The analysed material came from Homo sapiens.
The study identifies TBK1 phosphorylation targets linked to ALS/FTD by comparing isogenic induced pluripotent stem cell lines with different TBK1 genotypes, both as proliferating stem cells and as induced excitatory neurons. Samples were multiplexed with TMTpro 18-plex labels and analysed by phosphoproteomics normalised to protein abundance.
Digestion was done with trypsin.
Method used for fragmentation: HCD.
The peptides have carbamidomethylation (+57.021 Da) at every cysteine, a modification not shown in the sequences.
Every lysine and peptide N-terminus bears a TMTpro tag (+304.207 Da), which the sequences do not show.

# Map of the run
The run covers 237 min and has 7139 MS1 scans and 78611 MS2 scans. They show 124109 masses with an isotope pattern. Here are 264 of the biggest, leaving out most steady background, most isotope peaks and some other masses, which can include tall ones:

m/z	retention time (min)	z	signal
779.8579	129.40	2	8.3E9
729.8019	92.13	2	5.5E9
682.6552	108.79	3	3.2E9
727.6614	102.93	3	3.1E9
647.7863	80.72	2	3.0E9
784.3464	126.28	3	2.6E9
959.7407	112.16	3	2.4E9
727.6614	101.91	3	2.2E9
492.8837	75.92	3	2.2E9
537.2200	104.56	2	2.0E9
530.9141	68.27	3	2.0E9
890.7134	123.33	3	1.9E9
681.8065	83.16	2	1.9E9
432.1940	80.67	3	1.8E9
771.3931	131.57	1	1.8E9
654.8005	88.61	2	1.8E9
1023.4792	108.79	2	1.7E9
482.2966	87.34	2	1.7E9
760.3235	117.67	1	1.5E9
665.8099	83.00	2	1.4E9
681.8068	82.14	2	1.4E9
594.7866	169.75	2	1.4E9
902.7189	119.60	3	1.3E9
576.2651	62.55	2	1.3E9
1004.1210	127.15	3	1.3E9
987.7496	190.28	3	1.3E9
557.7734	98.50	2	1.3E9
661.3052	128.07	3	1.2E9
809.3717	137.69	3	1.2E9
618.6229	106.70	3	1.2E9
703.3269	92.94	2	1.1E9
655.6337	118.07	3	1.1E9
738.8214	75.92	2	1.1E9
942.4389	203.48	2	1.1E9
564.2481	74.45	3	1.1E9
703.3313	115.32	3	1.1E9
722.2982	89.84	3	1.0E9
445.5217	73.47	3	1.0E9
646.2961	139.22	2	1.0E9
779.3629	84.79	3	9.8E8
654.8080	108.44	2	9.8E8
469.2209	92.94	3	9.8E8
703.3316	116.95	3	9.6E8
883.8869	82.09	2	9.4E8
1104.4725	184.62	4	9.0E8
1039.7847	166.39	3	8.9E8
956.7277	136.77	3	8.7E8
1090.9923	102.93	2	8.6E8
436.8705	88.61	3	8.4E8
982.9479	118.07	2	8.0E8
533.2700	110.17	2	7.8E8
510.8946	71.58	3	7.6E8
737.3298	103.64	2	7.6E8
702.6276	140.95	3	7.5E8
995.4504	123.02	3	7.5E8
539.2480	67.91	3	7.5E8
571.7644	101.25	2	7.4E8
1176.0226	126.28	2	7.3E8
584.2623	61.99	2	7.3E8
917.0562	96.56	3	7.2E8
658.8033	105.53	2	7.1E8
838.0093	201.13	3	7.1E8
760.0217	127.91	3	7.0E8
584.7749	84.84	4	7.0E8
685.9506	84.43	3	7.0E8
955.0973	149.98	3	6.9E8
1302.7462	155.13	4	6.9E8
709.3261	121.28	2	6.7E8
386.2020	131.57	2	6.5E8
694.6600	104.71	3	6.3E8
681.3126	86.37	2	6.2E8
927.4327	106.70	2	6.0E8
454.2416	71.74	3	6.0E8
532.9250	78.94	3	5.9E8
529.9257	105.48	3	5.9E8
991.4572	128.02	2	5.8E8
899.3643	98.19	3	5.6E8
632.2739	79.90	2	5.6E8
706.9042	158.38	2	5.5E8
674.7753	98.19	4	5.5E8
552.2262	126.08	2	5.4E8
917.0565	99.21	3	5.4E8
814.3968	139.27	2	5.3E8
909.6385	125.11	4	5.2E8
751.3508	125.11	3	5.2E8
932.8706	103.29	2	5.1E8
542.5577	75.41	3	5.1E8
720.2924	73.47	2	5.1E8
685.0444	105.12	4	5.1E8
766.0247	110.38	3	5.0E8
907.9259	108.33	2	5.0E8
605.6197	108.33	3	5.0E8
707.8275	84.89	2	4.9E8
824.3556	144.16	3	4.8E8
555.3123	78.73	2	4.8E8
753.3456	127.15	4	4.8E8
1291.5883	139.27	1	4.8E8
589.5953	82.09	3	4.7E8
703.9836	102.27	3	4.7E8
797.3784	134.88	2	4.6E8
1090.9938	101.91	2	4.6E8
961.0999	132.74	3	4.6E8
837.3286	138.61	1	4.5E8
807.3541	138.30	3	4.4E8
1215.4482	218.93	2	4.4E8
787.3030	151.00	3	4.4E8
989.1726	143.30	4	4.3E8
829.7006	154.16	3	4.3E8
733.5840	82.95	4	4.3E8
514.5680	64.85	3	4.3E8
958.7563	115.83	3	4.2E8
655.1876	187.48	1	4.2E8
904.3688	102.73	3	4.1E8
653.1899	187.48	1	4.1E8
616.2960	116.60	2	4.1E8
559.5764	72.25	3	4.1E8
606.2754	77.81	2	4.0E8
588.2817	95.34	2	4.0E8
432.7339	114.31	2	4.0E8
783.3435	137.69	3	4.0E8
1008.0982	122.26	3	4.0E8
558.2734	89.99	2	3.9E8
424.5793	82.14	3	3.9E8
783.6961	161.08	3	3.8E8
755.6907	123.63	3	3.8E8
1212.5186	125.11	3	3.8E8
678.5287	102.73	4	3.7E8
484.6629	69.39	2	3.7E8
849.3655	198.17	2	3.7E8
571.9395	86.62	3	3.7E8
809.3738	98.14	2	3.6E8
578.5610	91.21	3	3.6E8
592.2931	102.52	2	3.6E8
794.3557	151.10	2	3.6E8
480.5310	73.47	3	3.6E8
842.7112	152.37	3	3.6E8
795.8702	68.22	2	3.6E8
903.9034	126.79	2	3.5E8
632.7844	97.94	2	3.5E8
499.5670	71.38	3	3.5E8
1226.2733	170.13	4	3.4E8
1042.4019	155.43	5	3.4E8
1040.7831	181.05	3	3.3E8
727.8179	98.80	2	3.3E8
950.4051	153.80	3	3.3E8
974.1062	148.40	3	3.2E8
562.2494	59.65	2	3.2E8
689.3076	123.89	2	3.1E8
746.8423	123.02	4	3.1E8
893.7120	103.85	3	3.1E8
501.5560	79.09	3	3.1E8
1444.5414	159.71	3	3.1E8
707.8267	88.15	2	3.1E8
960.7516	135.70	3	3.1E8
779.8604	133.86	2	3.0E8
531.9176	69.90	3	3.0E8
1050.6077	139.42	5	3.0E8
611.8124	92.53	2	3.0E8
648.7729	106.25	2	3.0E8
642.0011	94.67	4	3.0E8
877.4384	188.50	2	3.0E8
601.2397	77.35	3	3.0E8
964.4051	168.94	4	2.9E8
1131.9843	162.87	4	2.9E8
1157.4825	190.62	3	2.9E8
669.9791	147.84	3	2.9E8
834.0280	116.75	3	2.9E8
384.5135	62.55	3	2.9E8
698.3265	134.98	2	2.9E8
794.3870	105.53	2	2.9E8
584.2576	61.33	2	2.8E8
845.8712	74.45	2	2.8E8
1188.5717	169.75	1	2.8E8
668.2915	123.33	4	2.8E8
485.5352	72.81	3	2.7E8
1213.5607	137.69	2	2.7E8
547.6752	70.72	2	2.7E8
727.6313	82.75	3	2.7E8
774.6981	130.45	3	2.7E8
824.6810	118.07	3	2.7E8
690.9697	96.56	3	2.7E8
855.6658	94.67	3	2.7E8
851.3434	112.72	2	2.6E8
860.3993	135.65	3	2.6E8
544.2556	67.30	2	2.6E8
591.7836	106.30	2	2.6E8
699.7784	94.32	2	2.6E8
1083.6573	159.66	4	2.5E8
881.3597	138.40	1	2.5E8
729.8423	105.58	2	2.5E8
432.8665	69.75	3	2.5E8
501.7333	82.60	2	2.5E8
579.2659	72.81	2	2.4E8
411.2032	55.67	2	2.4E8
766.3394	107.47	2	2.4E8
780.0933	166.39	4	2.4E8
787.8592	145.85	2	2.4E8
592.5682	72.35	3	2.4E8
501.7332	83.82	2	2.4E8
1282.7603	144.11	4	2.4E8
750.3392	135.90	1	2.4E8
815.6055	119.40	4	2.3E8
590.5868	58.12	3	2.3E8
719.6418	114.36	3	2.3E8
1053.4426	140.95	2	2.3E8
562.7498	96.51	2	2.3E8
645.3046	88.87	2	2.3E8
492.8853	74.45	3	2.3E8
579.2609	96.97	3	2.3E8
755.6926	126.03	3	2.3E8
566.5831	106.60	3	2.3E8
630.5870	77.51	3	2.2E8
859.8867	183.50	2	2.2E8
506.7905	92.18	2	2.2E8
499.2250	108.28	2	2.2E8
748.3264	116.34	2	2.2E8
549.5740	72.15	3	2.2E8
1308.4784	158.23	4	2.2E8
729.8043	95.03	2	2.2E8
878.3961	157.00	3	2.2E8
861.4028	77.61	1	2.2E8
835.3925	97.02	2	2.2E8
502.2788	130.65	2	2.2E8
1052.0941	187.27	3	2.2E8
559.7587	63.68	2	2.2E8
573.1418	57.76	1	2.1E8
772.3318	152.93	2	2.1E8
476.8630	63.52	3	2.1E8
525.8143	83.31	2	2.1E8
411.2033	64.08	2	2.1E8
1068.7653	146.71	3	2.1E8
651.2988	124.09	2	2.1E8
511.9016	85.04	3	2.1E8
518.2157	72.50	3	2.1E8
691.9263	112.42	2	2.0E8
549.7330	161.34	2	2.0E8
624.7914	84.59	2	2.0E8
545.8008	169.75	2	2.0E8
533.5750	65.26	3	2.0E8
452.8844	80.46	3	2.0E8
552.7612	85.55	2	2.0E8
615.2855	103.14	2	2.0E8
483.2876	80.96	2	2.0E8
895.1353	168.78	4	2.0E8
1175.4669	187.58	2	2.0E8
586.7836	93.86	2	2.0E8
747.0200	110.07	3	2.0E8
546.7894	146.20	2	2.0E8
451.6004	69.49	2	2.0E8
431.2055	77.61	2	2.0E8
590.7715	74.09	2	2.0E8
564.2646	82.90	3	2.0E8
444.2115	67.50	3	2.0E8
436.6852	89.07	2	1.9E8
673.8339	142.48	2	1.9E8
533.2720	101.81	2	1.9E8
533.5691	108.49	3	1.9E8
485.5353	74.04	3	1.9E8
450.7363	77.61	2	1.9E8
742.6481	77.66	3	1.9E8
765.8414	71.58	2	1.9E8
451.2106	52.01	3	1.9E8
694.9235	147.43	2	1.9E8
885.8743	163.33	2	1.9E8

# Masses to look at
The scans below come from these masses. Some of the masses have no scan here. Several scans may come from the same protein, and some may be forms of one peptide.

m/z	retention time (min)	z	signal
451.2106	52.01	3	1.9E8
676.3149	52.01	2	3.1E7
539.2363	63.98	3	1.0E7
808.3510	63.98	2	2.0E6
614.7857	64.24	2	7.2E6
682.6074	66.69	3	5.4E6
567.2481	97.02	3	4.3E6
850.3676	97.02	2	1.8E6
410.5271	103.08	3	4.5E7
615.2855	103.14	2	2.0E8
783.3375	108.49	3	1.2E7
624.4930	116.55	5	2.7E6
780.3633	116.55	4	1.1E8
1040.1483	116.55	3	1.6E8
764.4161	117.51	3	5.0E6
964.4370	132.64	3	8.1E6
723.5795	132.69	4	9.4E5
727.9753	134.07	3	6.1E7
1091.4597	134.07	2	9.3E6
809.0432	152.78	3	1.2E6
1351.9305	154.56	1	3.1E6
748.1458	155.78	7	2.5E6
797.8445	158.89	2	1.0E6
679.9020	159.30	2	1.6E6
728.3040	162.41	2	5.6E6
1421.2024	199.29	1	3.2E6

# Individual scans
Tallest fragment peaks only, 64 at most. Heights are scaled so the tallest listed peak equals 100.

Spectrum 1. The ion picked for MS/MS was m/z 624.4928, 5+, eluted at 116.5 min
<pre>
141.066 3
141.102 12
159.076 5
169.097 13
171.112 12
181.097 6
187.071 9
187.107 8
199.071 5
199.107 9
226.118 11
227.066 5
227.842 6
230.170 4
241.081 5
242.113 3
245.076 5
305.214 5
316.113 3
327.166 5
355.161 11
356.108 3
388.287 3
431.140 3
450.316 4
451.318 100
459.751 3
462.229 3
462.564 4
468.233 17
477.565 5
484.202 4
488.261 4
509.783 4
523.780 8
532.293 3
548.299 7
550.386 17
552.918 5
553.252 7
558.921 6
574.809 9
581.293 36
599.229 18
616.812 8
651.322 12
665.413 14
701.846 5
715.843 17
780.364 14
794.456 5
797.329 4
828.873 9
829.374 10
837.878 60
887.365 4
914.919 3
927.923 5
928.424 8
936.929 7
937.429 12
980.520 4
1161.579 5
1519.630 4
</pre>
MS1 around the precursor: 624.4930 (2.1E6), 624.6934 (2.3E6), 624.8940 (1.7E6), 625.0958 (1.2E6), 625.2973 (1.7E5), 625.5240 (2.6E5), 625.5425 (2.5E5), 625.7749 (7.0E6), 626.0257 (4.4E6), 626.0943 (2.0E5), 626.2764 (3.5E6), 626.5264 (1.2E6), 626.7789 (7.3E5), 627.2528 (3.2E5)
Identified fragments:
* 451.32 = y1
* 837.88 = b13-H3PO4^2
* 581.29 = b8^2
* 599.23 = internal-PAGEED
* 550.39 = y2
* 715.84 = b11-H3PO4^2
* 780.36 = b12-H3PO4^2
* 665.41 = y3
* 169.10 = internal-PA
* 141.10 = internal-PA-CO
* 937.43 = b15-H3PO4^2 M+1
* 171.11 = internal-PT-CO
* 651.32 = b10-H3PO4^2
* 226.12 = internal-PAG
* 355.16 = internal-PAGE
* 187.07 = internal-EG
* 199.11 = internal-PT
* 574.81 = y8^2
* 523.78 = b7^2
* 616.81 = b9^2
* 936.93 = b15-H3PO4^2
* 181.10 = internal-PT-H2O
* 227.07 = internal-ED-H2O
* 794.46 = y4
* 1161.58 = b8
* 327.17 = internal-TPAG
* 305.21 = tag ion
* 245.08 = internal-ED
* 159.08 = internal-EG-CO
* 488.26 = b6^2
* 484.20 = internal-PAGEE
* 980.52 = y6
* 459.75 = b5^2
* 431.14 = internal-GEED
* 316.11 = internal-EEG
Candidate: ARQEEGADAS(ph)EEDPTPAGEEDVK
Chance of being right: 99%

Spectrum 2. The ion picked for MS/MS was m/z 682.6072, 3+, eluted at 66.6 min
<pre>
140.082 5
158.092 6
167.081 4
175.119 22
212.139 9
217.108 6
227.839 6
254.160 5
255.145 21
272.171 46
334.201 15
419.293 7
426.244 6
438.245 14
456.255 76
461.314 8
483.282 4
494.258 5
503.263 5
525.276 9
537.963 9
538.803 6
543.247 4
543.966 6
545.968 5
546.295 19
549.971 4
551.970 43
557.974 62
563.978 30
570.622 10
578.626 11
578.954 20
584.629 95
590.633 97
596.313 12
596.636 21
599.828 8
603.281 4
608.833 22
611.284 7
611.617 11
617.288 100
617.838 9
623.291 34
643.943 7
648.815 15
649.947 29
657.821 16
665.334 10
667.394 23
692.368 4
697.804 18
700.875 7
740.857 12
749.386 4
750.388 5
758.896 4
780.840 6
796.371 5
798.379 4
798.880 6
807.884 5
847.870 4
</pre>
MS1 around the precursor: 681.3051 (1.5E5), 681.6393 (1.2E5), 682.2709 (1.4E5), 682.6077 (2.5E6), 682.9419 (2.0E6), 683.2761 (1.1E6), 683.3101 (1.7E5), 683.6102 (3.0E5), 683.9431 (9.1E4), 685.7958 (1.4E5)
Identified fragments:
* 456.26 = y4
* 272.17 = y2
* 649.95 = precursor-H3PO4^3
* 667.39 = b3-H3PO4
* 175.12 = y1
* 255.15 = y2-NH3
* 334.20 = b3-H3PO4^2
* 438.25 = y4-H2O
* 596.31 = y6-H3PO4
* 525.28 = y5-H3PO4
* 461.31 = b1
* 158.09 = y1-NH3
* 254.16 = y2-H2O
Candidate: RHS(ph)PS(ph)RS(ph)AS(ph)PSPR
Chance of being right: 60%
Alternatives: RHS(ph)PS(ph)RS(ph)ASPS(ph)PR, 30%

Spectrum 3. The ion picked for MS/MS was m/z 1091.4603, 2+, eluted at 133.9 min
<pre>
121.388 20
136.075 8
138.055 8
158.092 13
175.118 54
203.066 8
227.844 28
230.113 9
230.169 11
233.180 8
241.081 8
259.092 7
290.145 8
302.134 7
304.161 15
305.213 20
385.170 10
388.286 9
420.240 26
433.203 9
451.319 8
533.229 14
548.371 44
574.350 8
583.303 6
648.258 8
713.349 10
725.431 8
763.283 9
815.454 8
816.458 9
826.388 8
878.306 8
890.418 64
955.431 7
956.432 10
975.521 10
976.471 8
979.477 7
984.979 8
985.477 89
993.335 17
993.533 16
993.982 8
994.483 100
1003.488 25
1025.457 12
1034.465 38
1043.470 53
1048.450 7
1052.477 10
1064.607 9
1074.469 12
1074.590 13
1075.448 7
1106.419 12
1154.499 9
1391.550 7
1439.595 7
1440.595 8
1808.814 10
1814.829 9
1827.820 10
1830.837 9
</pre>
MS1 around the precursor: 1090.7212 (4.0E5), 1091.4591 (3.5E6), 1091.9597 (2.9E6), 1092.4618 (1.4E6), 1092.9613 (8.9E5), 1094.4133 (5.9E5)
Identified fragments:
* 548.37 = y2
* 420.24 = b1
* 305.21 = tag ion
* 136.08 = imm Y
* 451.32 = y1
* 826.39 = b4
* 955.43 = b5
* 583.30 = b2
Candidate: DYENES(ph)ES(ph)SEPK
Chance of being right: 35%
Alternatives: DYENES(ph)ESS(ph)EPK, 25%; DYENESES(ph)S(ph)EPK, 15%; other, 25%

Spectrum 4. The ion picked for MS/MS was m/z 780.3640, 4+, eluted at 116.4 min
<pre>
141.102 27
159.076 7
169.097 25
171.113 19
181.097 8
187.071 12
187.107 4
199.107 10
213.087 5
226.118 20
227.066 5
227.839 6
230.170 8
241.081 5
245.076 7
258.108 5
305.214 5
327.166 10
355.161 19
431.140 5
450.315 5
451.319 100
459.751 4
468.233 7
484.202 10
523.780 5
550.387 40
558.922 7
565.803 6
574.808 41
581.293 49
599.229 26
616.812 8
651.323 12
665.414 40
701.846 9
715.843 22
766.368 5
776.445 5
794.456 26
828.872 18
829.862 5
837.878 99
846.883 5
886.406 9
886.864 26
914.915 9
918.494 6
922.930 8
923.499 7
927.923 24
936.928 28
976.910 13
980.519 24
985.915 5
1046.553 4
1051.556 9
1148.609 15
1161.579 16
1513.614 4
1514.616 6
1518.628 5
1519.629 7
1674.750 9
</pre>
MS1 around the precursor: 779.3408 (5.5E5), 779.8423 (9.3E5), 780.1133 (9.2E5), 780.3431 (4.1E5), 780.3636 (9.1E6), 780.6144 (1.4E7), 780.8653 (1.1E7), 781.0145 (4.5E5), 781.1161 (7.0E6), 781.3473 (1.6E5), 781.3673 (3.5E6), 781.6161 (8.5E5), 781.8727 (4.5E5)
Same neutral mass as scan 1, at another charge and at about the same time. Shared peaks include scan 1's b8^2, b9^2, y1, y2, y3, y4, y6 and y8^2.
Identified fragments:
* 451.32 = y1
* 837.88 = b13-H3PO4^2
* 581.29 = b8^2
* 574.81 = y8^2
* 665.41 = y3
* 550.39 = y2
* 936.93 = b15-H3PO4^2
* 141.10 = internal-PA-CO
* 794.46 = y4
* 886.86 = b13^2
* 599.23 = internal-PAGEED
* 169.10 = internal-PA
* 980.52 = y6
* 715.84 = b11-H3PO4^2
* 226.12 = internal-PAG
* 355.16 = internal-PAGE
* 171.11 = internal-PT-CO
* 1161.58 = b8
* 1148.61 = y8
* 976.91 = b15-H2O^2
* 187.07 = internal-EG
* 651.32 = b10-H3PO4^2
* 199.11 = internal-PT
* 484.20 = internal-PAGEE
* 327.17 = internal-TPAG
* 886.41 = b14-H3PO4^2
* 1051.56 = y7
* 1674.75 = b13-H3PO4
* 181.10 = internal-PT-H2O
* 616.81 = b9^2
* 923.50 = y5
* 159.08 = internal-EG-CO
* 245.08 = internal-ED
* 918.49 = b5
* 565.80 = y8-H2O^2
* 985.92 = b15^2
* 523.78 = b7^2
* 213.09 = internal-DP
* 305.21 = tag ion
* 431.14 = internal-GEED
* 227.07 = internal-ED-H2O
* 258.11 = internal-QE
* 776.45 = y4-H2O
* 459.75 = b5^2
* 1046.55 = b7
Candidate: ARQEEGADAS(ph)EEDPTPAGEEDVK
Chance of being right: 99%

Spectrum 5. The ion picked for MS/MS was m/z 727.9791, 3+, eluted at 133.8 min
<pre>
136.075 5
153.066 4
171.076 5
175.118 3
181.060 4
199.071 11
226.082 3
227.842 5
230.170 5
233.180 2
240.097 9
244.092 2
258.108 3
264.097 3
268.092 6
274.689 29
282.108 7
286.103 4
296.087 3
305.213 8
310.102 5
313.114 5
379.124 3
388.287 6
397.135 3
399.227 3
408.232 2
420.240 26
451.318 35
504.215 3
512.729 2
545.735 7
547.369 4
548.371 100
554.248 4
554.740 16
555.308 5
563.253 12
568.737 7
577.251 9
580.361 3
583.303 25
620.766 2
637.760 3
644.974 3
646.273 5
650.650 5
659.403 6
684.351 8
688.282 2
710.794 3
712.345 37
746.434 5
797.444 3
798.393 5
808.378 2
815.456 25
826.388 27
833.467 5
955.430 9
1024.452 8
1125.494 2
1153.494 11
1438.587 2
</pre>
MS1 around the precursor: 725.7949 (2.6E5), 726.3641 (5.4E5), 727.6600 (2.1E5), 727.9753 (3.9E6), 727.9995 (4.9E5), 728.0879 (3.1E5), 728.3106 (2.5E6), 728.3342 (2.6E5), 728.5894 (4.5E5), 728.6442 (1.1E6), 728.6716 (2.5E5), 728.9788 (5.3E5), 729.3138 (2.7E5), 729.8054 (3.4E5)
Identified fragments:
* 548.37 = y2
* 712.35 = b3
* 451.32 = y1
* 274.69 = y2^2
* 826.39 = b4
* 420.24 = b1
* 583.30 = b2
* 1153.49 = b7-H3PO4
* 955.43 = b5
* 684.35 = a3
* 305.21 = tag ion
* 1024.45 = b6-H3PO4
* 659.40 = y3-H2O
* 555.31 = a2
* 136.08 = imm Y
* 746.43 = y4-H3PO4
* 833.47 = y5-H3PO4
* 798.39 = a4
* 226.08 = internal-EN-H2O
* 244.09 = internal-EN
* 808.38 = b4-H2O
Candidate: DYENES(ph)ESS(ph)EPK
Chance of being right: 90%
Alternatives: DYENES(ph)ES(ph)SEPK, 5%

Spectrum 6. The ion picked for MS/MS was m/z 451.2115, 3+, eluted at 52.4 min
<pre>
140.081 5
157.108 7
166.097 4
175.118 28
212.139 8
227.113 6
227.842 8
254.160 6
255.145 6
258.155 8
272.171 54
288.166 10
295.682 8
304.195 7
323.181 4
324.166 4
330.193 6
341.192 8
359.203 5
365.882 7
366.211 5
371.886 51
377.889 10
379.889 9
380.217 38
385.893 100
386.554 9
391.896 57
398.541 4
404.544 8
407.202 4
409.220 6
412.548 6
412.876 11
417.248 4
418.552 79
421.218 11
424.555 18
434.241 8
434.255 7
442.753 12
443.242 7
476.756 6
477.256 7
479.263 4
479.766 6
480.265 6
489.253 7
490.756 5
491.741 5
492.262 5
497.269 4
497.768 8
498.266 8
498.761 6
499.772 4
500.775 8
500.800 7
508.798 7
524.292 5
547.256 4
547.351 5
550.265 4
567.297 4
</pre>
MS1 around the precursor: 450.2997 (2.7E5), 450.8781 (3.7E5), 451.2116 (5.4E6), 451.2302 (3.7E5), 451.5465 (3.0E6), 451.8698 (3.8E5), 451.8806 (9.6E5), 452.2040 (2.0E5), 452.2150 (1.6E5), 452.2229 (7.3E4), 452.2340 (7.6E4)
Identified fragments:
* 418.55 = precursor-H3PO4^3
* 272.17 = y2
* 175.12 = y1
* 341.19 = y3-H3PO4
* 295.68 = b2^2
* 434.26 = b1
* 157.11 = y1-H2O
* 330.19 = b3-H3PO4^2
* 255.15 = y2-NH3
* 254.16 = y2-H2O
* 491.74 = b5-H3PO4^2
Candidate: ERS(ph)RS(ph)PR
Chance of being right: 99%

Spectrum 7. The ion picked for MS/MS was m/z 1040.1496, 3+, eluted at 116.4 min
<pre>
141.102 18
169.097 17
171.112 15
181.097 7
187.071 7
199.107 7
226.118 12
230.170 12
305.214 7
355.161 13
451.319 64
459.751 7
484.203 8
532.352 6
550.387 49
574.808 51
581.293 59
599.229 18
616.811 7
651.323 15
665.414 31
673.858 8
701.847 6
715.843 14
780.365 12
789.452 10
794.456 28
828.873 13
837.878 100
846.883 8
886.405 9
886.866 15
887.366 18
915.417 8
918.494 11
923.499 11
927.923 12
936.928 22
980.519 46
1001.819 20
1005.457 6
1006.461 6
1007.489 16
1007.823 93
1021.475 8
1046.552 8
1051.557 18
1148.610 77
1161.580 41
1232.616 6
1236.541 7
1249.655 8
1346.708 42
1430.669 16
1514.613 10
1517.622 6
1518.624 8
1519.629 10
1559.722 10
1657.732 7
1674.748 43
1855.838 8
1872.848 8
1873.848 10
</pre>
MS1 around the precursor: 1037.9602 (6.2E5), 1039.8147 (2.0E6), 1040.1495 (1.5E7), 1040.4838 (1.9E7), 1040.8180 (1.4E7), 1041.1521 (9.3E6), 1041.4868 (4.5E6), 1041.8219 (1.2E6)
Same neutral mass as scan 4, in a different charge state and at about the same time. Shared peaks include that scan's y2, y3, y4, y5, y6, y7, y8 and y8^2.
Identified fragments:
* 837.88 = b13-H3PO4^2
* 1148.61 = y8
* 451.32 = y1
* 581.29 = b8^2
* 574.81 = y8^2
* 550.39 = y2
* 980.52 = y6
* 1674.75 = b13-H3PO4
* 1346.71 = y10
* 1161.58 = b8
* 665.41 = y3
* 794.46 = y4
* 936.93 = b15-H3PO4^2
* 141.10 = internal-PA-CO
* 887.37 = b13^2 M+1
* 1051.56 = y7
* 599.23 = internal-PAGEED
* 169.10 = internal-PA
* 1007.49 = precursor-H3PO4^3
* 1430.67 = b11-H3PO4
* 886.87 = b13^2
* 651.32 = b10-H3PO4^2
* 171.11 = internal-PT-CO
* 715.84 = b11-H3PO4^2
* 355.16 = internal-PAGE
* 226.12 = internal-PAG
* 780.37 = b12-H3PO4^2
* 918.49 = b5
* 923.50 = y5
* 1873.85 = b15-H3PO4 M+1
* 1559.72 = b12-H3PO4
* 789.45 = b4
* 886.41 = b14-H3PO4^2
* 1872.85 = b15-H3PO4
* 673.86 = y10^2
* 484.20 = internal-PAGEE
* 1249.66 = y9
* 1046.55 = b7
* 305.21 = tag ion
* 459.75 = b5^2
* 199.11 = internal-PT
* 616.81 = b9^2
* 181.10 = internal-PT-H2O
* 187.07 = internal-EG
* 1232.62 = b9
* 532.35 = b2
Candidate: ARQEEGADAS(ph)EEDPTPAGEEDVK
Chance of being right: 99%

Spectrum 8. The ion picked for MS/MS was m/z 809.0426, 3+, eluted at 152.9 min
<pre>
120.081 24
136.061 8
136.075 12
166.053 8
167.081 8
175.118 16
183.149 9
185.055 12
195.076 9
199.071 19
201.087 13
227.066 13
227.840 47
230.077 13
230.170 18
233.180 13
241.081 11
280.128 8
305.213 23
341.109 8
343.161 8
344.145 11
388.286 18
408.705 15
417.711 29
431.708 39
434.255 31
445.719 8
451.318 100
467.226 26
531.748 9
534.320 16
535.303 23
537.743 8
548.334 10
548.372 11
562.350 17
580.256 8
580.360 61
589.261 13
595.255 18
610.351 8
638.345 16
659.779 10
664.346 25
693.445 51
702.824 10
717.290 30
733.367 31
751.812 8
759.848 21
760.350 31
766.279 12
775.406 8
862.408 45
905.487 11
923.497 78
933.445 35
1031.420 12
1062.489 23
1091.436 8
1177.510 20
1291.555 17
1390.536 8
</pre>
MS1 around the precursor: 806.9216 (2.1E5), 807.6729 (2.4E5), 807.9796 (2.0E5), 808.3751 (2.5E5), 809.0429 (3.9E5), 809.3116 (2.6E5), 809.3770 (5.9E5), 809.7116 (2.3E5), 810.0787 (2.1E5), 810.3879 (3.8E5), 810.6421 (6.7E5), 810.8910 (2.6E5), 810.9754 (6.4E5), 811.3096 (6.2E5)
Identified fragments:
* 451.32 = y1
* 923.50 = y5
* 580.36 = y2
* 693.45 = y3
* 862.41 = b5-H3PO4
* 933.45 = b6-H3PO4
* 434.26 = b1
* 733.37 = y10^2
* 664.35 = b3
* 535.30 = b2
* 305.21 = tag ion
* 1062.49 = b7-H3PO4
* 1177.51 = b8-H3PO4
* 1291.56 = b9-H3PO4
* 562.35 = y2-H2O
* 230.08 = internal-DN
* 201.09 = internal-EA
* 1031.42 = b6
* 905.49 = y5-H2O
* 344.15 = internal-LDD
* 343.16 = internal-DNL
Candidate: ETES(ph)EAEDNLDDLEK
Chance of being right: 99%

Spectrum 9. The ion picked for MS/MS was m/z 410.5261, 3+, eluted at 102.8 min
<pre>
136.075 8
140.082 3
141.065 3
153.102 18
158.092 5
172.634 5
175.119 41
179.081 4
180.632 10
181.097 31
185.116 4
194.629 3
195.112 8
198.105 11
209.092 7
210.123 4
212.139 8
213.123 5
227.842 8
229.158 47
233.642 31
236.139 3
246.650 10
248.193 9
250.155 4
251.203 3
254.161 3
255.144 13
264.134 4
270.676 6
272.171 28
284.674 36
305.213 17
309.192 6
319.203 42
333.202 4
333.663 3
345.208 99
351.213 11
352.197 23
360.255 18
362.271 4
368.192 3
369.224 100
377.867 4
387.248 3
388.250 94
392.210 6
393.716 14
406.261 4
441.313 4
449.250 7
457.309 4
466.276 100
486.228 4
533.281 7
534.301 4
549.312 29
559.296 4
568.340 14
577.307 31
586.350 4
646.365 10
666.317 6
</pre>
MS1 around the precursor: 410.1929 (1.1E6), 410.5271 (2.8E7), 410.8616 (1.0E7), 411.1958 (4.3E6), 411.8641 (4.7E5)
Identified fragments:
* 369.22 = y3
* 466.28 = y4
* 175.12 = y1
* 233.64 = y4^2
* 549.31 = y5-H3PO4
* 272.17 = y2
* 352.20 = y3-NH3
* 305.21 = tag ion
* 255.14 = y2-NH3
* 351.21 = y3-H2O
* 646.37 = y6-H3PO4
* 449.25 = y4-NH3
* 666.32 = b3-H3PO4
* 158.09 = y1-NH3
* 486.23 = b1
* 377.87 = precursor-H3PO4^3
* 185.12 = y3^2
* 254.16 = y2-H2O
Candidate: T(ph)PT(ph)PPPR
Chance of being right: 99%

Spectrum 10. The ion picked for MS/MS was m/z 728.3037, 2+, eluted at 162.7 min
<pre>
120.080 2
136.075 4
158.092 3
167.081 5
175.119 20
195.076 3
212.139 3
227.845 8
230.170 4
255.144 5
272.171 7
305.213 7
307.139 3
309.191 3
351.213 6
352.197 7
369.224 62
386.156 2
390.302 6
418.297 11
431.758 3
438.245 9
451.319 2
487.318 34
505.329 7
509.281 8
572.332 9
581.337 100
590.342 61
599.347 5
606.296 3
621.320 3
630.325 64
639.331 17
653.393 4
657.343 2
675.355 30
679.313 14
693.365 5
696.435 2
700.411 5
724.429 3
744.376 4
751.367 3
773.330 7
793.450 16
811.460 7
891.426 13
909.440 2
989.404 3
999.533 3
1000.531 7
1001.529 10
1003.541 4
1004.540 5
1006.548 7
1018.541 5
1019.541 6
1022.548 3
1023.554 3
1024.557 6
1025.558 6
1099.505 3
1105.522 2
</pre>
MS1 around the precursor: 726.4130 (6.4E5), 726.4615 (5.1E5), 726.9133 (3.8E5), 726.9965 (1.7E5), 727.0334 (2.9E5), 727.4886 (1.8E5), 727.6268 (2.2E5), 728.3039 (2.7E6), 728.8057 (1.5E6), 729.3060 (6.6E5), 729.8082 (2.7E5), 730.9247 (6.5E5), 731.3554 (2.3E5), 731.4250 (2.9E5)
Identified fragments:
* 369.22 = y3
* 487.32 = b2-H3PO4
* 175.12 = y1
* 679.31 = precursor-H3PO4^2
* 418.30 = b1
* 438.25 = y4-H3PO4
* 509.28 = y5-H3PO4
* 272.17 = y2
* 352.20 = y3-NH3
* 305.21 = tag ion
* 773.33 = y7-H3PO4
* 351.21 = y3-H2O
* 390.30 = a1
* 255.14 = y2-NH3
* 158.09 = y1-NH3
* 751.37 = b4-H3PO4
* 989.40 = b6-H3PO4
Candidate: LS(ph)PS(ph)AS(ph)PPR
Chance of being right: 98%

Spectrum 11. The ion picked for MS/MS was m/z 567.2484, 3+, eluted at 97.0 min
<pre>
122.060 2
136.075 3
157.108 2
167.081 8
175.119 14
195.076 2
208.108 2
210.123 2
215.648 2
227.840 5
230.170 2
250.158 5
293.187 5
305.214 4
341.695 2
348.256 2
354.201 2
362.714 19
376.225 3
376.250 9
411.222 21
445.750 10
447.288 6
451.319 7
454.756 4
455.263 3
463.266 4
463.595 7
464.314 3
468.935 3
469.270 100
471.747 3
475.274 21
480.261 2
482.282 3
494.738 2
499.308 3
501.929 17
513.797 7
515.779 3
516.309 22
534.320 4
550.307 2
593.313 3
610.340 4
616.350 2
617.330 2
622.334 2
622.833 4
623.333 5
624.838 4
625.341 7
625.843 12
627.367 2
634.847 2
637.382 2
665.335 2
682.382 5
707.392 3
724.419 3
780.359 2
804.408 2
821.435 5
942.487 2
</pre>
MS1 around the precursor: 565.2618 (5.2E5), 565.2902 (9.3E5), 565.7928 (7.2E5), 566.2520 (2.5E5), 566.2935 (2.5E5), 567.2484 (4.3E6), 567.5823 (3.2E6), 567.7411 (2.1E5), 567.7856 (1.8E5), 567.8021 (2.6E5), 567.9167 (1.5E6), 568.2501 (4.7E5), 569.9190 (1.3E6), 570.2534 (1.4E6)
Identified fragments:
* 516.31 = b3-H3PO4
* 362.71 = y6-H3PO4^2
* 175.12 = y1
* 376.25 = b1
* 447.29 = b2
* 250.16 = y4-H3PO4^2
* 305.21 = tag ion
* 724.42 = y6-H3PO4
* 499.31 = y4-H3PO4
* 627.37 = y5-H3PO4
* 780.36 = b5-H3PO4
* 215.65 = y3^2
* 348.26 = a1
* 157.11 = y1-H2O
* 494.74 = y8-H3PO4^2
Candidate: AAS(ph)PS(ph)PQS(ph)VRR
Chance of being right: 98%

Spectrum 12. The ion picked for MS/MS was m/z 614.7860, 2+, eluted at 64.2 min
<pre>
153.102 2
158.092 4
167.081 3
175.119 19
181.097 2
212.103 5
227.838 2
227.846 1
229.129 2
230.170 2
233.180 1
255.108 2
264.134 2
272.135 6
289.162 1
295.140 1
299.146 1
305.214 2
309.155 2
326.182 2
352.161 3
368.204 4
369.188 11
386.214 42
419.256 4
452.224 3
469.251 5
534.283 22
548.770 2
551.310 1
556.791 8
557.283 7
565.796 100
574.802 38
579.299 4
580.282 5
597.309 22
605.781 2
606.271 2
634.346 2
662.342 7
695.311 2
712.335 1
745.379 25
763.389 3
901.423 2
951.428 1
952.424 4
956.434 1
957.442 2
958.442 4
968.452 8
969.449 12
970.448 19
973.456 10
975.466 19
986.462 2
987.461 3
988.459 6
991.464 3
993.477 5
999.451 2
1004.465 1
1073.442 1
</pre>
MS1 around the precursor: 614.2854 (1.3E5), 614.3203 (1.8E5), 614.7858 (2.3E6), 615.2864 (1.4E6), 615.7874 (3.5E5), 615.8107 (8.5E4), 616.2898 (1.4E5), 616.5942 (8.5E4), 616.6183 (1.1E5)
Identified fragments:
* 565.80 = precursor-H3PO4^2
* 386.21 = y3
* 745.38 = b4-H3PO4
* 534.28 = b2
* 597.31 = y5-H3PO4
* 175.12 = y1
* 369.19 = y3-NH3
* 662.34 = b3
* 272.14 = y2-NH3
* 212.10 = internal-PN
* 469.25 = y4-H3PO4
* 368.20 = y3-H2O
* 158.09 = y1-NH3
* 419.26 = b1
* 606.27 = precursor-NH3^2
* 605.78 = precursor-H2O^2
* 305.21 = tag ion
* 634.35 = a3
* 712.34 = y6-H3PO4
* 289.16 = y2
Candidate: NDQT(ph)PNR
Chance of being right: 90%

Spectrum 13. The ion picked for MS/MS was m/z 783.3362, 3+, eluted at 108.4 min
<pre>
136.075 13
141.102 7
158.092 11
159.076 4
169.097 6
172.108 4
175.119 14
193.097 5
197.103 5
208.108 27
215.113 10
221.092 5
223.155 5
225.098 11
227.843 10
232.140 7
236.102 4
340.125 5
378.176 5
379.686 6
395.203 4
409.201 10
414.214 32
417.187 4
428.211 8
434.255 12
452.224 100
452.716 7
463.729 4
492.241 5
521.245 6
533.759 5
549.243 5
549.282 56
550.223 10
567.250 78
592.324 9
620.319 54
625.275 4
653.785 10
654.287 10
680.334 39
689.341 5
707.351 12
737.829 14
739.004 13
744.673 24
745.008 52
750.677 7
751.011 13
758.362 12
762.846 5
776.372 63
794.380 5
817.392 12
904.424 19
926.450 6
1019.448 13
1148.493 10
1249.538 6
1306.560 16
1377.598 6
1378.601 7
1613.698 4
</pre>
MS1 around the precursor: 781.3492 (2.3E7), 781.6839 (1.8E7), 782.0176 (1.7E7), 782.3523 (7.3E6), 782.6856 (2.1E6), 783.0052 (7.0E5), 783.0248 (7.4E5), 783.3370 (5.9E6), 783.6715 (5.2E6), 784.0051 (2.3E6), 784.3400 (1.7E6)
Identified fragments:
* 452.22 = y4
* 567.25 = y5
* 776.37 = b5-H2O
* 549.28 = b2
* 620.32 = b3
* 680.33 = y6
* 904.42 = y8
* 175.12 = y1
* 751.01 = precursor-H3PO4^3 M+1
* 136.08 = imm Y
* 1019.45 = y9
* 434.26 = b1
* 817.39 = y7
* 707.35 = b4
* 225.10 = internal-SH
* 158.09 = y1-NH3
* 550.22 = y5-NH3
* 215.11 = y2-NH3
* 1148.49 = y10
* 409.20 = y7^2
* 592.32 = a3
* 452.72 = y8^2
* 750.68 = precursor-H3PO4^3
* 232.14 = y2
* 141.10 = internal-PA-CO
* 169.10 = internal-PA
* 794.38 = b5
* 193.10 = internal-GY-CO
* 197.10 = internal-SH-CO
* 689.34 = b4-H2O
* 221.09 = internal-GY
* 340.13 = internal-DSH
* 378.18 = y3-NH3
* 159.08 = internal-AS
* 395.20 = y3
Candidate: EDASSPAGT(ph)EDSHLN(deam)GYGR
Chance of being right: 90%

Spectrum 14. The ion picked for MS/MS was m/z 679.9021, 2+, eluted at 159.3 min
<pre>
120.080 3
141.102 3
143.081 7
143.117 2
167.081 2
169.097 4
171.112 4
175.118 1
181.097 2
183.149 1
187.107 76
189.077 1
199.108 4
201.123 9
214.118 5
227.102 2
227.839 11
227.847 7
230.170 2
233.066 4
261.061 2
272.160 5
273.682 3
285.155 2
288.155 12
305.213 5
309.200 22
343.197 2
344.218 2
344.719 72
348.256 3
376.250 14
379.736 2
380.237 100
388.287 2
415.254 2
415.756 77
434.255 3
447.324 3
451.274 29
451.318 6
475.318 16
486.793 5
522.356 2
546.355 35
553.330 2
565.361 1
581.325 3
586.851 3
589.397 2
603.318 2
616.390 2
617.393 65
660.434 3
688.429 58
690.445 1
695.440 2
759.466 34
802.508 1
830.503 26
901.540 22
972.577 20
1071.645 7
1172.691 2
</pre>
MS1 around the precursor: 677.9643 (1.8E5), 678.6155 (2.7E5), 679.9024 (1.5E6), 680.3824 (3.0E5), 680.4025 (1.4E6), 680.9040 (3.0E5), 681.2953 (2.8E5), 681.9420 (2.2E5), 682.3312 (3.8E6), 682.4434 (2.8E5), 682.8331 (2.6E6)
Identified fragments:
* 187.11 = y2
* 617.39 = b4
* 688.43 = b5
* 546.36 = b3
* 759.47 = b6
* 830.50 = b7
* 901.54 = b8
* 972.58 = b9
* 475.32 = b2
* 376.25 = b1
* 288.16 = y3
* 201.12 = internal-VT
* 143.08 = internal-AA
* 1071.65 = b10
* 272.16 = internal-AVT
* 214.12 = internal-AAA
* 305.21 = tag ion
* 171.11 = internal-VA
* 169.10 = y2-H2O
* 199.11 = internal-TP
* 348.26 = a1
* 447.32 = a2
* 660.43 = a5
* 589.40 = a4
* 143.12 = internal-VA-CO
* 1172.69 = b11
* 181.10 = internal-TP-H2O
* 343.20 = internal-AAVT
* 285.16 = internal-AAAA
* 802.51 = a7
Candidate: AVAAAAAAAVTPA
Chance of being right: 99%

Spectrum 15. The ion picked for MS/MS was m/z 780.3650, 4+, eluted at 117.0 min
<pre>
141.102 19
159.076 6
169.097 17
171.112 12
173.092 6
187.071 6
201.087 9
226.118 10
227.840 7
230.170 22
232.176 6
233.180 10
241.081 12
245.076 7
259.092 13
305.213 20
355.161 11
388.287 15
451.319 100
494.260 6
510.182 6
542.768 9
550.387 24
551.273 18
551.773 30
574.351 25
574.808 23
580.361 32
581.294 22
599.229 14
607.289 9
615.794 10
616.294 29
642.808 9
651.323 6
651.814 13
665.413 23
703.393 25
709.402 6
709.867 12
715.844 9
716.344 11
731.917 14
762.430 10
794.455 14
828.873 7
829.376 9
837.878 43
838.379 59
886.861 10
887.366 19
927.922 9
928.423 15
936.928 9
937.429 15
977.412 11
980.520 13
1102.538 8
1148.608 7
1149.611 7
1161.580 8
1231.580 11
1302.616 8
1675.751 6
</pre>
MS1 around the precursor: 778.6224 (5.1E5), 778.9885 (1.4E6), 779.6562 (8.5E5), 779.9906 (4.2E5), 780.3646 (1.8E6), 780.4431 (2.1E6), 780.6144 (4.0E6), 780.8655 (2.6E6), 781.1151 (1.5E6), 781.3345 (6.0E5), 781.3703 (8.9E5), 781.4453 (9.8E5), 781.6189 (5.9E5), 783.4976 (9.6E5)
Same neutral mass as scan 1, in a different charge state and at about the same time. Shared peaks include that scan's b8, b8^2, y1, y2, y3, y4, y6 and y8^2.
Identified fragments:
* 451.32 = y1
* 838.38 = b13-H3PO4^2 M+1
* 837.88 = b13-H3PO4^2
* 550.39 = y2
* 574.81 = y8^2
* 665.41 = y3
* 581.29 = b8^2
* 305.21 = tag ion
* 887.37 = b13^2 M+1
* 937.43 = b15-H3PO4^2 M+1
* 599.23 = internal-PAGEED
* 794.46 = y4
* 980.52 = y6
* 716.34 = b11-H3PO4^2 M+1
* 355.16 = internal-PAGE
* 977.41 = b15-NH3^2
* 226.12 = internal-PAG
* 886.86 = b13^2
* 715.84 = b11-H3PO4^2
* 936.93 = b15-H3PO4^2
* 1161.58 = b8
* 1149.61 = y8 M+1
* 1148.61 = y8
* 651.32 = b10-H3PO4^2
Candidate: ARQEEGADAS(ph)EEDPTPAGEEDVK
Chance of being right: 90%

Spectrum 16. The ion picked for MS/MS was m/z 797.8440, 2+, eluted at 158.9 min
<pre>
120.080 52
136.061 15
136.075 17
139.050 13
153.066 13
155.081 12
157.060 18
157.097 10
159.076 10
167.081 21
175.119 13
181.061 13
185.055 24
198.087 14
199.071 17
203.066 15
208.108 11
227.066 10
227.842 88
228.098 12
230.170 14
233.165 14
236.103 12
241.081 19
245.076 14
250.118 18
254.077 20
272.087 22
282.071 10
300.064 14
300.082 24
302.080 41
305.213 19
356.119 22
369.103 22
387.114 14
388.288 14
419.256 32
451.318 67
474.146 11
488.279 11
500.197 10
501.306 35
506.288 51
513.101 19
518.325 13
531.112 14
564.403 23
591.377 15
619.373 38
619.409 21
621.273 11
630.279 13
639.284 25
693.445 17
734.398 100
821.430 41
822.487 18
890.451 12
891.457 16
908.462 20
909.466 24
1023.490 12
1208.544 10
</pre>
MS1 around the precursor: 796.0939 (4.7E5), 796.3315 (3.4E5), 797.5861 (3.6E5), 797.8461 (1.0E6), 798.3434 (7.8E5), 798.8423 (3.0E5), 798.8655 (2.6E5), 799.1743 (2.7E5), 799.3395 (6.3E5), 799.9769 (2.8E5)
Identified fragments:
* 734.40 = b4
* 506.29 = b2
* 821.43 = b5
* 619.37 = b3
* 419.26 = b1
* 908.46 = b6
* 305.21 = tag ion
* 591.38 = a3
* 1023.49 = b7
* 890.45 = b6-H2O
* 488.28 = b2-H2O
Candidate: NSLDSSDSDS(ph)AL
Chance of being right: 65%
Alternatives: NSLDSSDS(ph)DSAL, 35%

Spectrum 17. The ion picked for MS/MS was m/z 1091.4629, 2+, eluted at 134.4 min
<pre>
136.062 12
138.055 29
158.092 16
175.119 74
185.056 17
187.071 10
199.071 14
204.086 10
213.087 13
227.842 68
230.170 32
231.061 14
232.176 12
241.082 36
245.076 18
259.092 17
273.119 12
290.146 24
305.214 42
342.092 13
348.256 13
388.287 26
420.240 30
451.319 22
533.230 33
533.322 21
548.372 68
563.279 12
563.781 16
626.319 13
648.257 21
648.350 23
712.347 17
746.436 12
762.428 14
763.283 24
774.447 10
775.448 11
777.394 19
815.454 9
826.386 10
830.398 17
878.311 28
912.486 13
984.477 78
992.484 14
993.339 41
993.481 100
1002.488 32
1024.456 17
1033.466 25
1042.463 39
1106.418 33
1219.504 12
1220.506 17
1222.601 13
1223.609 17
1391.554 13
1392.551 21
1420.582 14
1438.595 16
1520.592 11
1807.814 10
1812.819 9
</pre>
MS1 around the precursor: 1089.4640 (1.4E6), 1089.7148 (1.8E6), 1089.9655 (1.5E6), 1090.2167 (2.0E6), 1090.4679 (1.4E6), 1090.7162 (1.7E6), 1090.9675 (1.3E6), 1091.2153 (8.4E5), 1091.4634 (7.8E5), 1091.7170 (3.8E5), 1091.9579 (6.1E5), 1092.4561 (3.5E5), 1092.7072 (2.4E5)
The same neutral mass as scan 5, in a different charge state. A modification may sit on another residue here, which would move the fragments between the two sites. The peaks in common include that scan's b1, b3, b4, y1 and y2.
Identified fragments:
* 548.37 = y2
* 305.21 = tag ion
* 1042.46 = b6
* 420.24 = b1
* 451.32 = y1
* 1024.46 = b6-H2O
* 712.35 = b3
* 746.44 = y4-H3PO4
* 826.39 = b4
Candidate: DYENESES(ph)S(ph)EPK
Chance of being right: 65%
Alternatives: DYENES(ph)ESS(ph)EPK, 10%; other, 25%

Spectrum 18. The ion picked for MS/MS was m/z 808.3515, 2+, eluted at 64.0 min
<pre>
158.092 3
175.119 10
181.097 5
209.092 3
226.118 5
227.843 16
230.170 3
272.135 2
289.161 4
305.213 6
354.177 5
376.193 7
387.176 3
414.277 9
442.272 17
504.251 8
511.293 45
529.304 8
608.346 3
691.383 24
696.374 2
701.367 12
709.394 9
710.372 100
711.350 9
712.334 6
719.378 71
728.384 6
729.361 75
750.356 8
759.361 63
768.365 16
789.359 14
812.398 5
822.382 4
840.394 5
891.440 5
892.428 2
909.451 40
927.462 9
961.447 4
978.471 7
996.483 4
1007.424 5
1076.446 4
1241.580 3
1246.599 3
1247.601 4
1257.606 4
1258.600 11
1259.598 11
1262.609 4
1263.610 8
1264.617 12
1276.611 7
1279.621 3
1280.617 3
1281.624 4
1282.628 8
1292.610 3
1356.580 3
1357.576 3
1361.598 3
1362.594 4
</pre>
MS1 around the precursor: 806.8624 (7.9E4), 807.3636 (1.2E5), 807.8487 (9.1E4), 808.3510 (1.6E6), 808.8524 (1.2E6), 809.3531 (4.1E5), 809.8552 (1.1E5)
Identified fragments:
* 729.36 = y6
* 759.36 = precursor-H3PO4^2
* 511.29 = b2-H3PO4
* 909.45 = y8-H3PO4
* 442.27 = b1
* 789.36 = b4-H3PO4
* 175.12 = y1
* 711.35 = y6-H2O
* 414.28 = a1
* 504.25 = y4
* 376.19 = y3
* 712.33 = y6-NH3
* 305.21 = tag ion
* 354.18 = internal-PQQ
* 226.12 = internal-PQ
* 812.40 = y7-H3PO4
* 1007.42 = y8
* 289.16 = y2
* 1076.45 = y9-H3PO4
* 608.35 = b3-H3PO4
* 158.09 = y1-NH3
* 272.14 = y2-NH3
Candidate: HS(ph)PT(ph)PQQSNR
Chance of being right: 99%

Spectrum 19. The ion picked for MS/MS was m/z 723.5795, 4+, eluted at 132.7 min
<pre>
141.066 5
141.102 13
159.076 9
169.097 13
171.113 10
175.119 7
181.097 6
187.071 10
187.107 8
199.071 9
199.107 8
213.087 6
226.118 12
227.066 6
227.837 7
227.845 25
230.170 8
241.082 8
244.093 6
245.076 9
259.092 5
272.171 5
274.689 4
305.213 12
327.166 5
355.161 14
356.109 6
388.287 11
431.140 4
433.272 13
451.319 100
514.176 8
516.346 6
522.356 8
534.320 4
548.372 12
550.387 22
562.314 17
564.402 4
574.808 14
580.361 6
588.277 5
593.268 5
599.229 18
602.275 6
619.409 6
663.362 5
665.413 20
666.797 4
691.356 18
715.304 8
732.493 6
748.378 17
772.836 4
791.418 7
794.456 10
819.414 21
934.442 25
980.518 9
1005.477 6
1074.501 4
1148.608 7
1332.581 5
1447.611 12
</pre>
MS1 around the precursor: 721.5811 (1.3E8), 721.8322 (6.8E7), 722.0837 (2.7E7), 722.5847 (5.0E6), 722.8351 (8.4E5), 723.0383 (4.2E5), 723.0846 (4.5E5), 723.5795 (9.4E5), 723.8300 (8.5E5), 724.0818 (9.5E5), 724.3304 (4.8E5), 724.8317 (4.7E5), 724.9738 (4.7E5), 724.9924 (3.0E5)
Relative to scan 4, this peptide measures about 227.14 Da lighter. Shared peaks include scan 4's y1, y2, y3, y4, y6, y8 and y8^2. Moved by the same mass: scan 4's b5 to 691.36 (b3 here), b7 to 819.41 (b5 here), b8 to 934.44 (b6 here).
Identified fragments:
* 451.32 = y1
* 934.44 = b6
* 550.39 = y2
* 819.41 = b5
* 665.41 = y3
* 599.23 = internal-PAGEED
* 691.36 = b3
* 748.38 = b4
* 562.31 = b2
* 355.16 = internal-PAGE
* 574.81 = y8^2
* 141.10 = internal-PA-CO
* 169.10 = internal-PA
* 433.27 = b1
* 305.21 = tag ion
* 1447.61 = b11-H3PO4
* 226.12 = internal-PAG
* 187.07 = internal-EG
* 171.11 = internal-PT-CO
* 794.46 = y4
* 980.52 = y6
* 245.08 = internal-ED
* 159.08 = internal-EG-CO
* 199.11 = internal-PT
* 241.08 = internal-EE-H2O
* 791.42 = a5
* 1148.61 = y8
* 1005.48 = b7
* 213.09 = internal-DP
* 181.10 = internal-PT-H2O
* 227.07 = internal-ED-H2O
* 244.09 = internal-GAD
* 327.17 = internal-TPAG
* 259.09 = internal-EE
* 1332.58 = b10-H3PO4
* 663.36 = a3
* 431.14 = internal-GEED
* 534.32 = a2
* 1074.50 = b8-H3PO4
Candidate: QEEGADAS(ph)EEDPTPAGEEDVK
Chance of being right: 99%

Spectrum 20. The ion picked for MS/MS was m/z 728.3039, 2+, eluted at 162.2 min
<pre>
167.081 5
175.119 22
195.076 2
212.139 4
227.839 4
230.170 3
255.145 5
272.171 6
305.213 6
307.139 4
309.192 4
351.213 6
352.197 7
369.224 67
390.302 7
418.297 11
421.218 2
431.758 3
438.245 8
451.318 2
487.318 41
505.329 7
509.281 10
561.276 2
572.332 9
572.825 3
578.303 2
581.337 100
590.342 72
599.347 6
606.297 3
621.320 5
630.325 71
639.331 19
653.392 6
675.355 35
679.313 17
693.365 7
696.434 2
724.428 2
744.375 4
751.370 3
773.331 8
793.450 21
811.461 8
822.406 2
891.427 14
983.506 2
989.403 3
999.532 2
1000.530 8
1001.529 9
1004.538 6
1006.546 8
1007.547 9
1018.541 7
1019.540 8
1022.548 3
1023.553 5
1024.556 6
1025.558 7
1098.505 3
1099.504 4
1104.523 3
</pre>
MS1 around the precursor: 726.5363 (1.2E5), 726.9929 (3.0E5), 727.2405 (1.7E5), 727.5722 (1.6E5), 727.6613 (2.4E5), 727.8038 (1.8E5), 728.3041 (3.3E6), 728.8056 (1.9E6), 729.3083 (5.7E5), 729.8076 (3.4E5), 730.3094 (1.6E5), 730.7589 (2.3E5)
Same precursor as scan 10. The peaks in common include scan 10's b1, y1, y2 and y3.
Identified fragments:
* 369.22 = y3
* 487.32 = b2-H3PO4
* 175.12 = y1
* 679.31 = precursor-H3PO4^2
* 418.30 = b1
* 509.28 = y5-H3PO4
* 438.25 = y4-H3PO4
* 773.33 = y7-H3PO4
* 352.20 = y3-NH3
* 390.30 = a1
* 351.21 = y3-H2O
* 272.17 = y2
* 305.21 = tag ion
* 255.15 = y2-NH3
* 751.37 = b4-H3PO4
* 989.40 = b6-H3PO4
* 822.41 = b5-H3PO4
Candidate: LS(ph)PS(ph)AS(ph)PPR
Chance of being right: 99%

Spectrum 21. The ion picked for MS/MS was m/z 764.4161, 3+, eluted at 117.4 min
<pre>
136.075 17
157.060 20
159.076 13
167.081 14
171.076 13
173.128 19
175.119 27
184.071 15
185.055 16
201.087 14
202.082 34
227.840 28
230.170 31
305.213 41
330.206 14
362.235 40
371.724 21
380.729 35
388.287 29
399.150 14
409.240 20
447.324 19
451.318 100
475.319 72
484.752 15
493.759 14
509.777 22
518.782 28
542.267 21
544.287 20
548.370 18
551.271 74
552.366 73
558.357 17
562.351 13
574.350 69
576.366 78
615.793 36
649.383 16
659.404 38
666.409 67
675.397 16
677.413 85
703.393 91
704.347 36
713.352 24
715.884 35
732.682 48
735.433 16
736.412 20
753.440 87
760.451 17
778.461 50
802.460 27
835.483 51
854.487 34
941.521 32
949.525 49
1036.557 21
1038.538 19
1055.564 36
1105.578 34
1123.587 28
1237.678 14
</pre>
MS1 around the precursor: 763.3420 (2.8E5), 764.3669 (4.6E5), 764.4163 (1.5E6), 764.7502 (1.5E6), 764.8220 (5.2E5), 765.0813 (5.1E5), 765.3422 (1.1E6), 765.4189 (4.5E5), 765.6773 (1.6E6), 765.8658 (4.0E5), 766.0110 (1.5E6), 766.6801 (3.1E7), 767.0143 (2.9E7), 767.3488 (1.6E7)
Identified fragments:
* 451.32 = y1
* 753.44 = y4
* 677.41 = b4
* 576.37 = b3
* 552.37 = y2
* 475.32 = b2
* 666.41 = y3
* 835.48 = b6
* 778.46 = b5
* 949.53 = b7
* 305.21 = tag ion
* 362.24 = b1
* 659.40 = b4-H2O
* 1055.56 = y7
* 1105.58 = b9-H2O
* 854.49 = y5
* 202.08 = internal-NS
* 941.52 = y6
* 1123.59 = b9
* 1036.56 = b8
* 736.41 = y4-NH3
* 1038.54 = y7-NH3
* 447.32 = a2
* 548.37 = a3
* 558.36 = b3-H2O
* 760.45 = b5-H2O
* 649.38 = y3-NH3
* 735.43 = y4-H2O
* 184.07 = internal-NS-H2O
* 1237.68 = y9-H2O
* 159.08 = internal-TG
Candidate: GLTTTGNSSLNSTSNTK
Chance of being right: 99%

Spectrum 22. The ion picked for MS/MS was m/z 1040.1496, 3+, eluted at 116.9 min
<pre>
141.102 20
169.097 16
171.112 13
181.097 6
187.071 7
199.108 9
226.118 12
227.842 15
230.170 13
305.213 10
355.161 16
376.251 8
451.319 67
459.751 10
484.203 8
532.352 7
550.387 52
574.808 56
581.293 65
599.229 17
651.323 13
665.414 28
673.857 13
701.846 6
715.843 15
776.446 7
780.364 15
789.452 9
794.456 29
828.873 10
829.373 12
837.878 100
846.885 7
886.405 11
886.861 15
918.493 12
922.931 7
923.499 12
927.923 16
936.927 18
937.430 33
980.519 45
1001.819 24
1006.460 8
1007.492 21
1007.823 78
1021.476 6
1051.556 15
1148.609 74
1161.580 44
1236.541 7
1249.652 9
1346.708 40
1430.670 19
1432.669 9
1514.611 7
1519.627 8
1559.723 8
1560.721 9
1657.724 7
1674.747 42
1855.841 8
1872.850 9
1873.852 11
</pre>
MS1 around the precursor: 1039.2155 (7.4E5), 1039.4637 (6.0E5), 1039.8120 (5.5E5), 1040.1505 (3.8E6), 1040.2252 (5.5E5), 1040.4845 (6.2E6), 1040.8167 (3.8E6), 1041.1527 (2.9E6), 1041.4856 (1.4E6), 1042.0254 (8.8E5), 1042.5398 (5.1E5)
The same precursor as scan 7. Recurring here: scan 7's y5, y6, y7, y8, y8^2, y9, y10 and y10^2.
Identified fragments:
* 837.88 = b13-H3PO4^2
* 1148.61 = y8
* 451.32 = y1
* 581.29 = b8^2
* 574.81 = y8^2
* 550.39 = y2
* 980.52 = y6
* 1161.58 = b8
* 1674.75 = b13-H3PO4
* 1346.71 = y10
* 937.43 = b15-H3PO4^2 M+1
* 794.46 = y4
* 665.41 = y3
* 1007.49 = precursor-H3PO4^3
* 141.10 = internal-PA-CO
* 1430.67 = b11-H3PO4
* 936.93 = b15-H3PO4^2
* 599.23 = internal-PAGEED
* 169.10 = internal-PA
* 355.16 = internal-PAGE
* 780.36 = b12-H3PO4^2
* 715.84 = b11-H3PO4^2
* 1051.56 = y7
* 886.86 = b13^2
* 673.86 = y10^2
* 171.11 = internal-PT-CO
* 651.32 = b10-H3PO4^2
* 226.12 = internal-PAG
* 923.50 = y5
* 918.49 = b5
* 886.41 = b14-H3PO4^2
* 1873.85 = b15-H3PO4 M+1
* 305.21 = tag ion
* 459.75 = b5^2
* 789.45 = b4
* 1249.65 = y9
* 1560.72 = b12-H3PO4 M+1
* 199.11 = internal-PT
* 1872.85 = b15-H3PO4
* 484.20 = internal-PAGEE
* 1559.72 = b12-H3PO4
* 376.25 = b1
* 187.07 = internal-EG
* 532.35 = b2
* 776.45 = y4-H2O
* 181.10 = internal-PT-H2O
Candidate: ARQEEGADAS(ph)EEDPTPAGEEDVK
Chance of being right: 99%

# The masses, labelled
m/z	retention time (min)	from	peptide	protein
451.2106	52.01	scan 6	ERS(ph)RS(ph)PR	SRRM1
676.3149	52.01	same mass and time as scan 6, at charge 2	ERS(ph)RS(ph)PR	SRRM1
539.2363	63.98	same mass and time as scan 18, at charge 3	HS(ph)PT(ph)PQQSNR	SRRM1
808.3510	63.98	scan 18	HS(ph)PT(ph)PQQSNR	SRRM1
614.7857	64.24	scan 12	NDQT(ph)PNR	BNC2
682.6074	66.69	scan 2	RHS(ph)PS(ph)RS(ph)AS(ph)PSPR (site uncertain)	SRRM1
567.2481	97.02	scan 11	AAS(ph)PS(ph)PQS(ph)VRR	SRRM1
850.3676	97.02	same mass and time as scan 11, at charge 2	AAS(ph)PS(ph)PQS(ph)VRR	SRRM1
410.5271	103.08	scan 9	T(ph)PT(ph)PPPR	SRRM1
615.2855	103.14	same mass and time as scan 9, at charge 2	T(ph)PT(ph)PPPR	SRRM1
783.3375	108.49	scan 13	EDASSPAGT(ph)EDSHLN(deam)GYGR	BNC2
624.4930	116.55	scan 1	ARQEEGADAS(ph)EEDPTPAGEEDVK	ERICH1
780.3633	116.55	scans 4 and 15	ARQEEGADAS(ph)EEDPTPAGEEDVK	ERICH1
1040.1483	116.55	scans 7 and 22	ARQEEGADAS(ph)EEDPTPAGEEDVK	ERICH1
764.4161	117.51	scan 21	GLTTTGNSSLNSTSNTK	ZFR
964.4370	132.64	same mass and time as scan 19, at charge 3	QEEGADAS(ph)EEDPTPAGEEDVK	ERICH1
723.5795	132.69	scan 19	QEEGADAS(ph)EEDPTPAGEEDVK	ERICH1
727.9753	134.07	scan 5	DYENES(ph)ESS(ph)EPK (site uncertain)	BNC2
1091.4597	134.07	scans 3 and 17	DYENESES(ph)S(ph)EPK (uncertain)	BNC2, if the peptide is right
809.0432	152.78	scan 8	ETES(ph)EAEDNLDDLEK	SRRM1
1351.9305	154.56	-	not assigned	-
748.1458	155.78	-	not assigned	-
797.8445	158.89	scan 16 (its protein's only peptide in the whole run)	NSLDSSDSDS(ph)AL (site uncertain)	C11orf96 (rests on one peptide)
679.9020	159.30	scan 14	AVAAAAAAAVTPA	SRRM1
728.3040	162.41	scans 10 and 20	LS(ph)PS(ph)AS(ph)PPR	SRRM1
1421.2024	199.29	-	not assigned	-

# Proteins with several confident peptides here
- Scans 1, 4, 7, 15, 19 and 22: 2 peptides of Glutamate-rich protein 1 (ERICH1, Q86X53). These scans cover residues 245-267 of its 443 residues.
- Scans 2, 6, 8, 9, 10, 11, 14, 18 and 20: 8 peptides of Serine/arginine repetitive matrix protein 1 (SRRM1, Q8IYB3). These scans cover residues 167-173, 388-396, 413-422, 522-534, 572-578, 736-746, 836-848 and 871-885 of its 904 residues.
- Scans 5, 12 and 13: 3 peptides of Zinc finger protein basonuclin-2 (BNC2, Q6ZN30). These scans cover residues 378-384, 721-732 and 933-951 of its 1099 residues. Scans 3 and 17 may belong here too.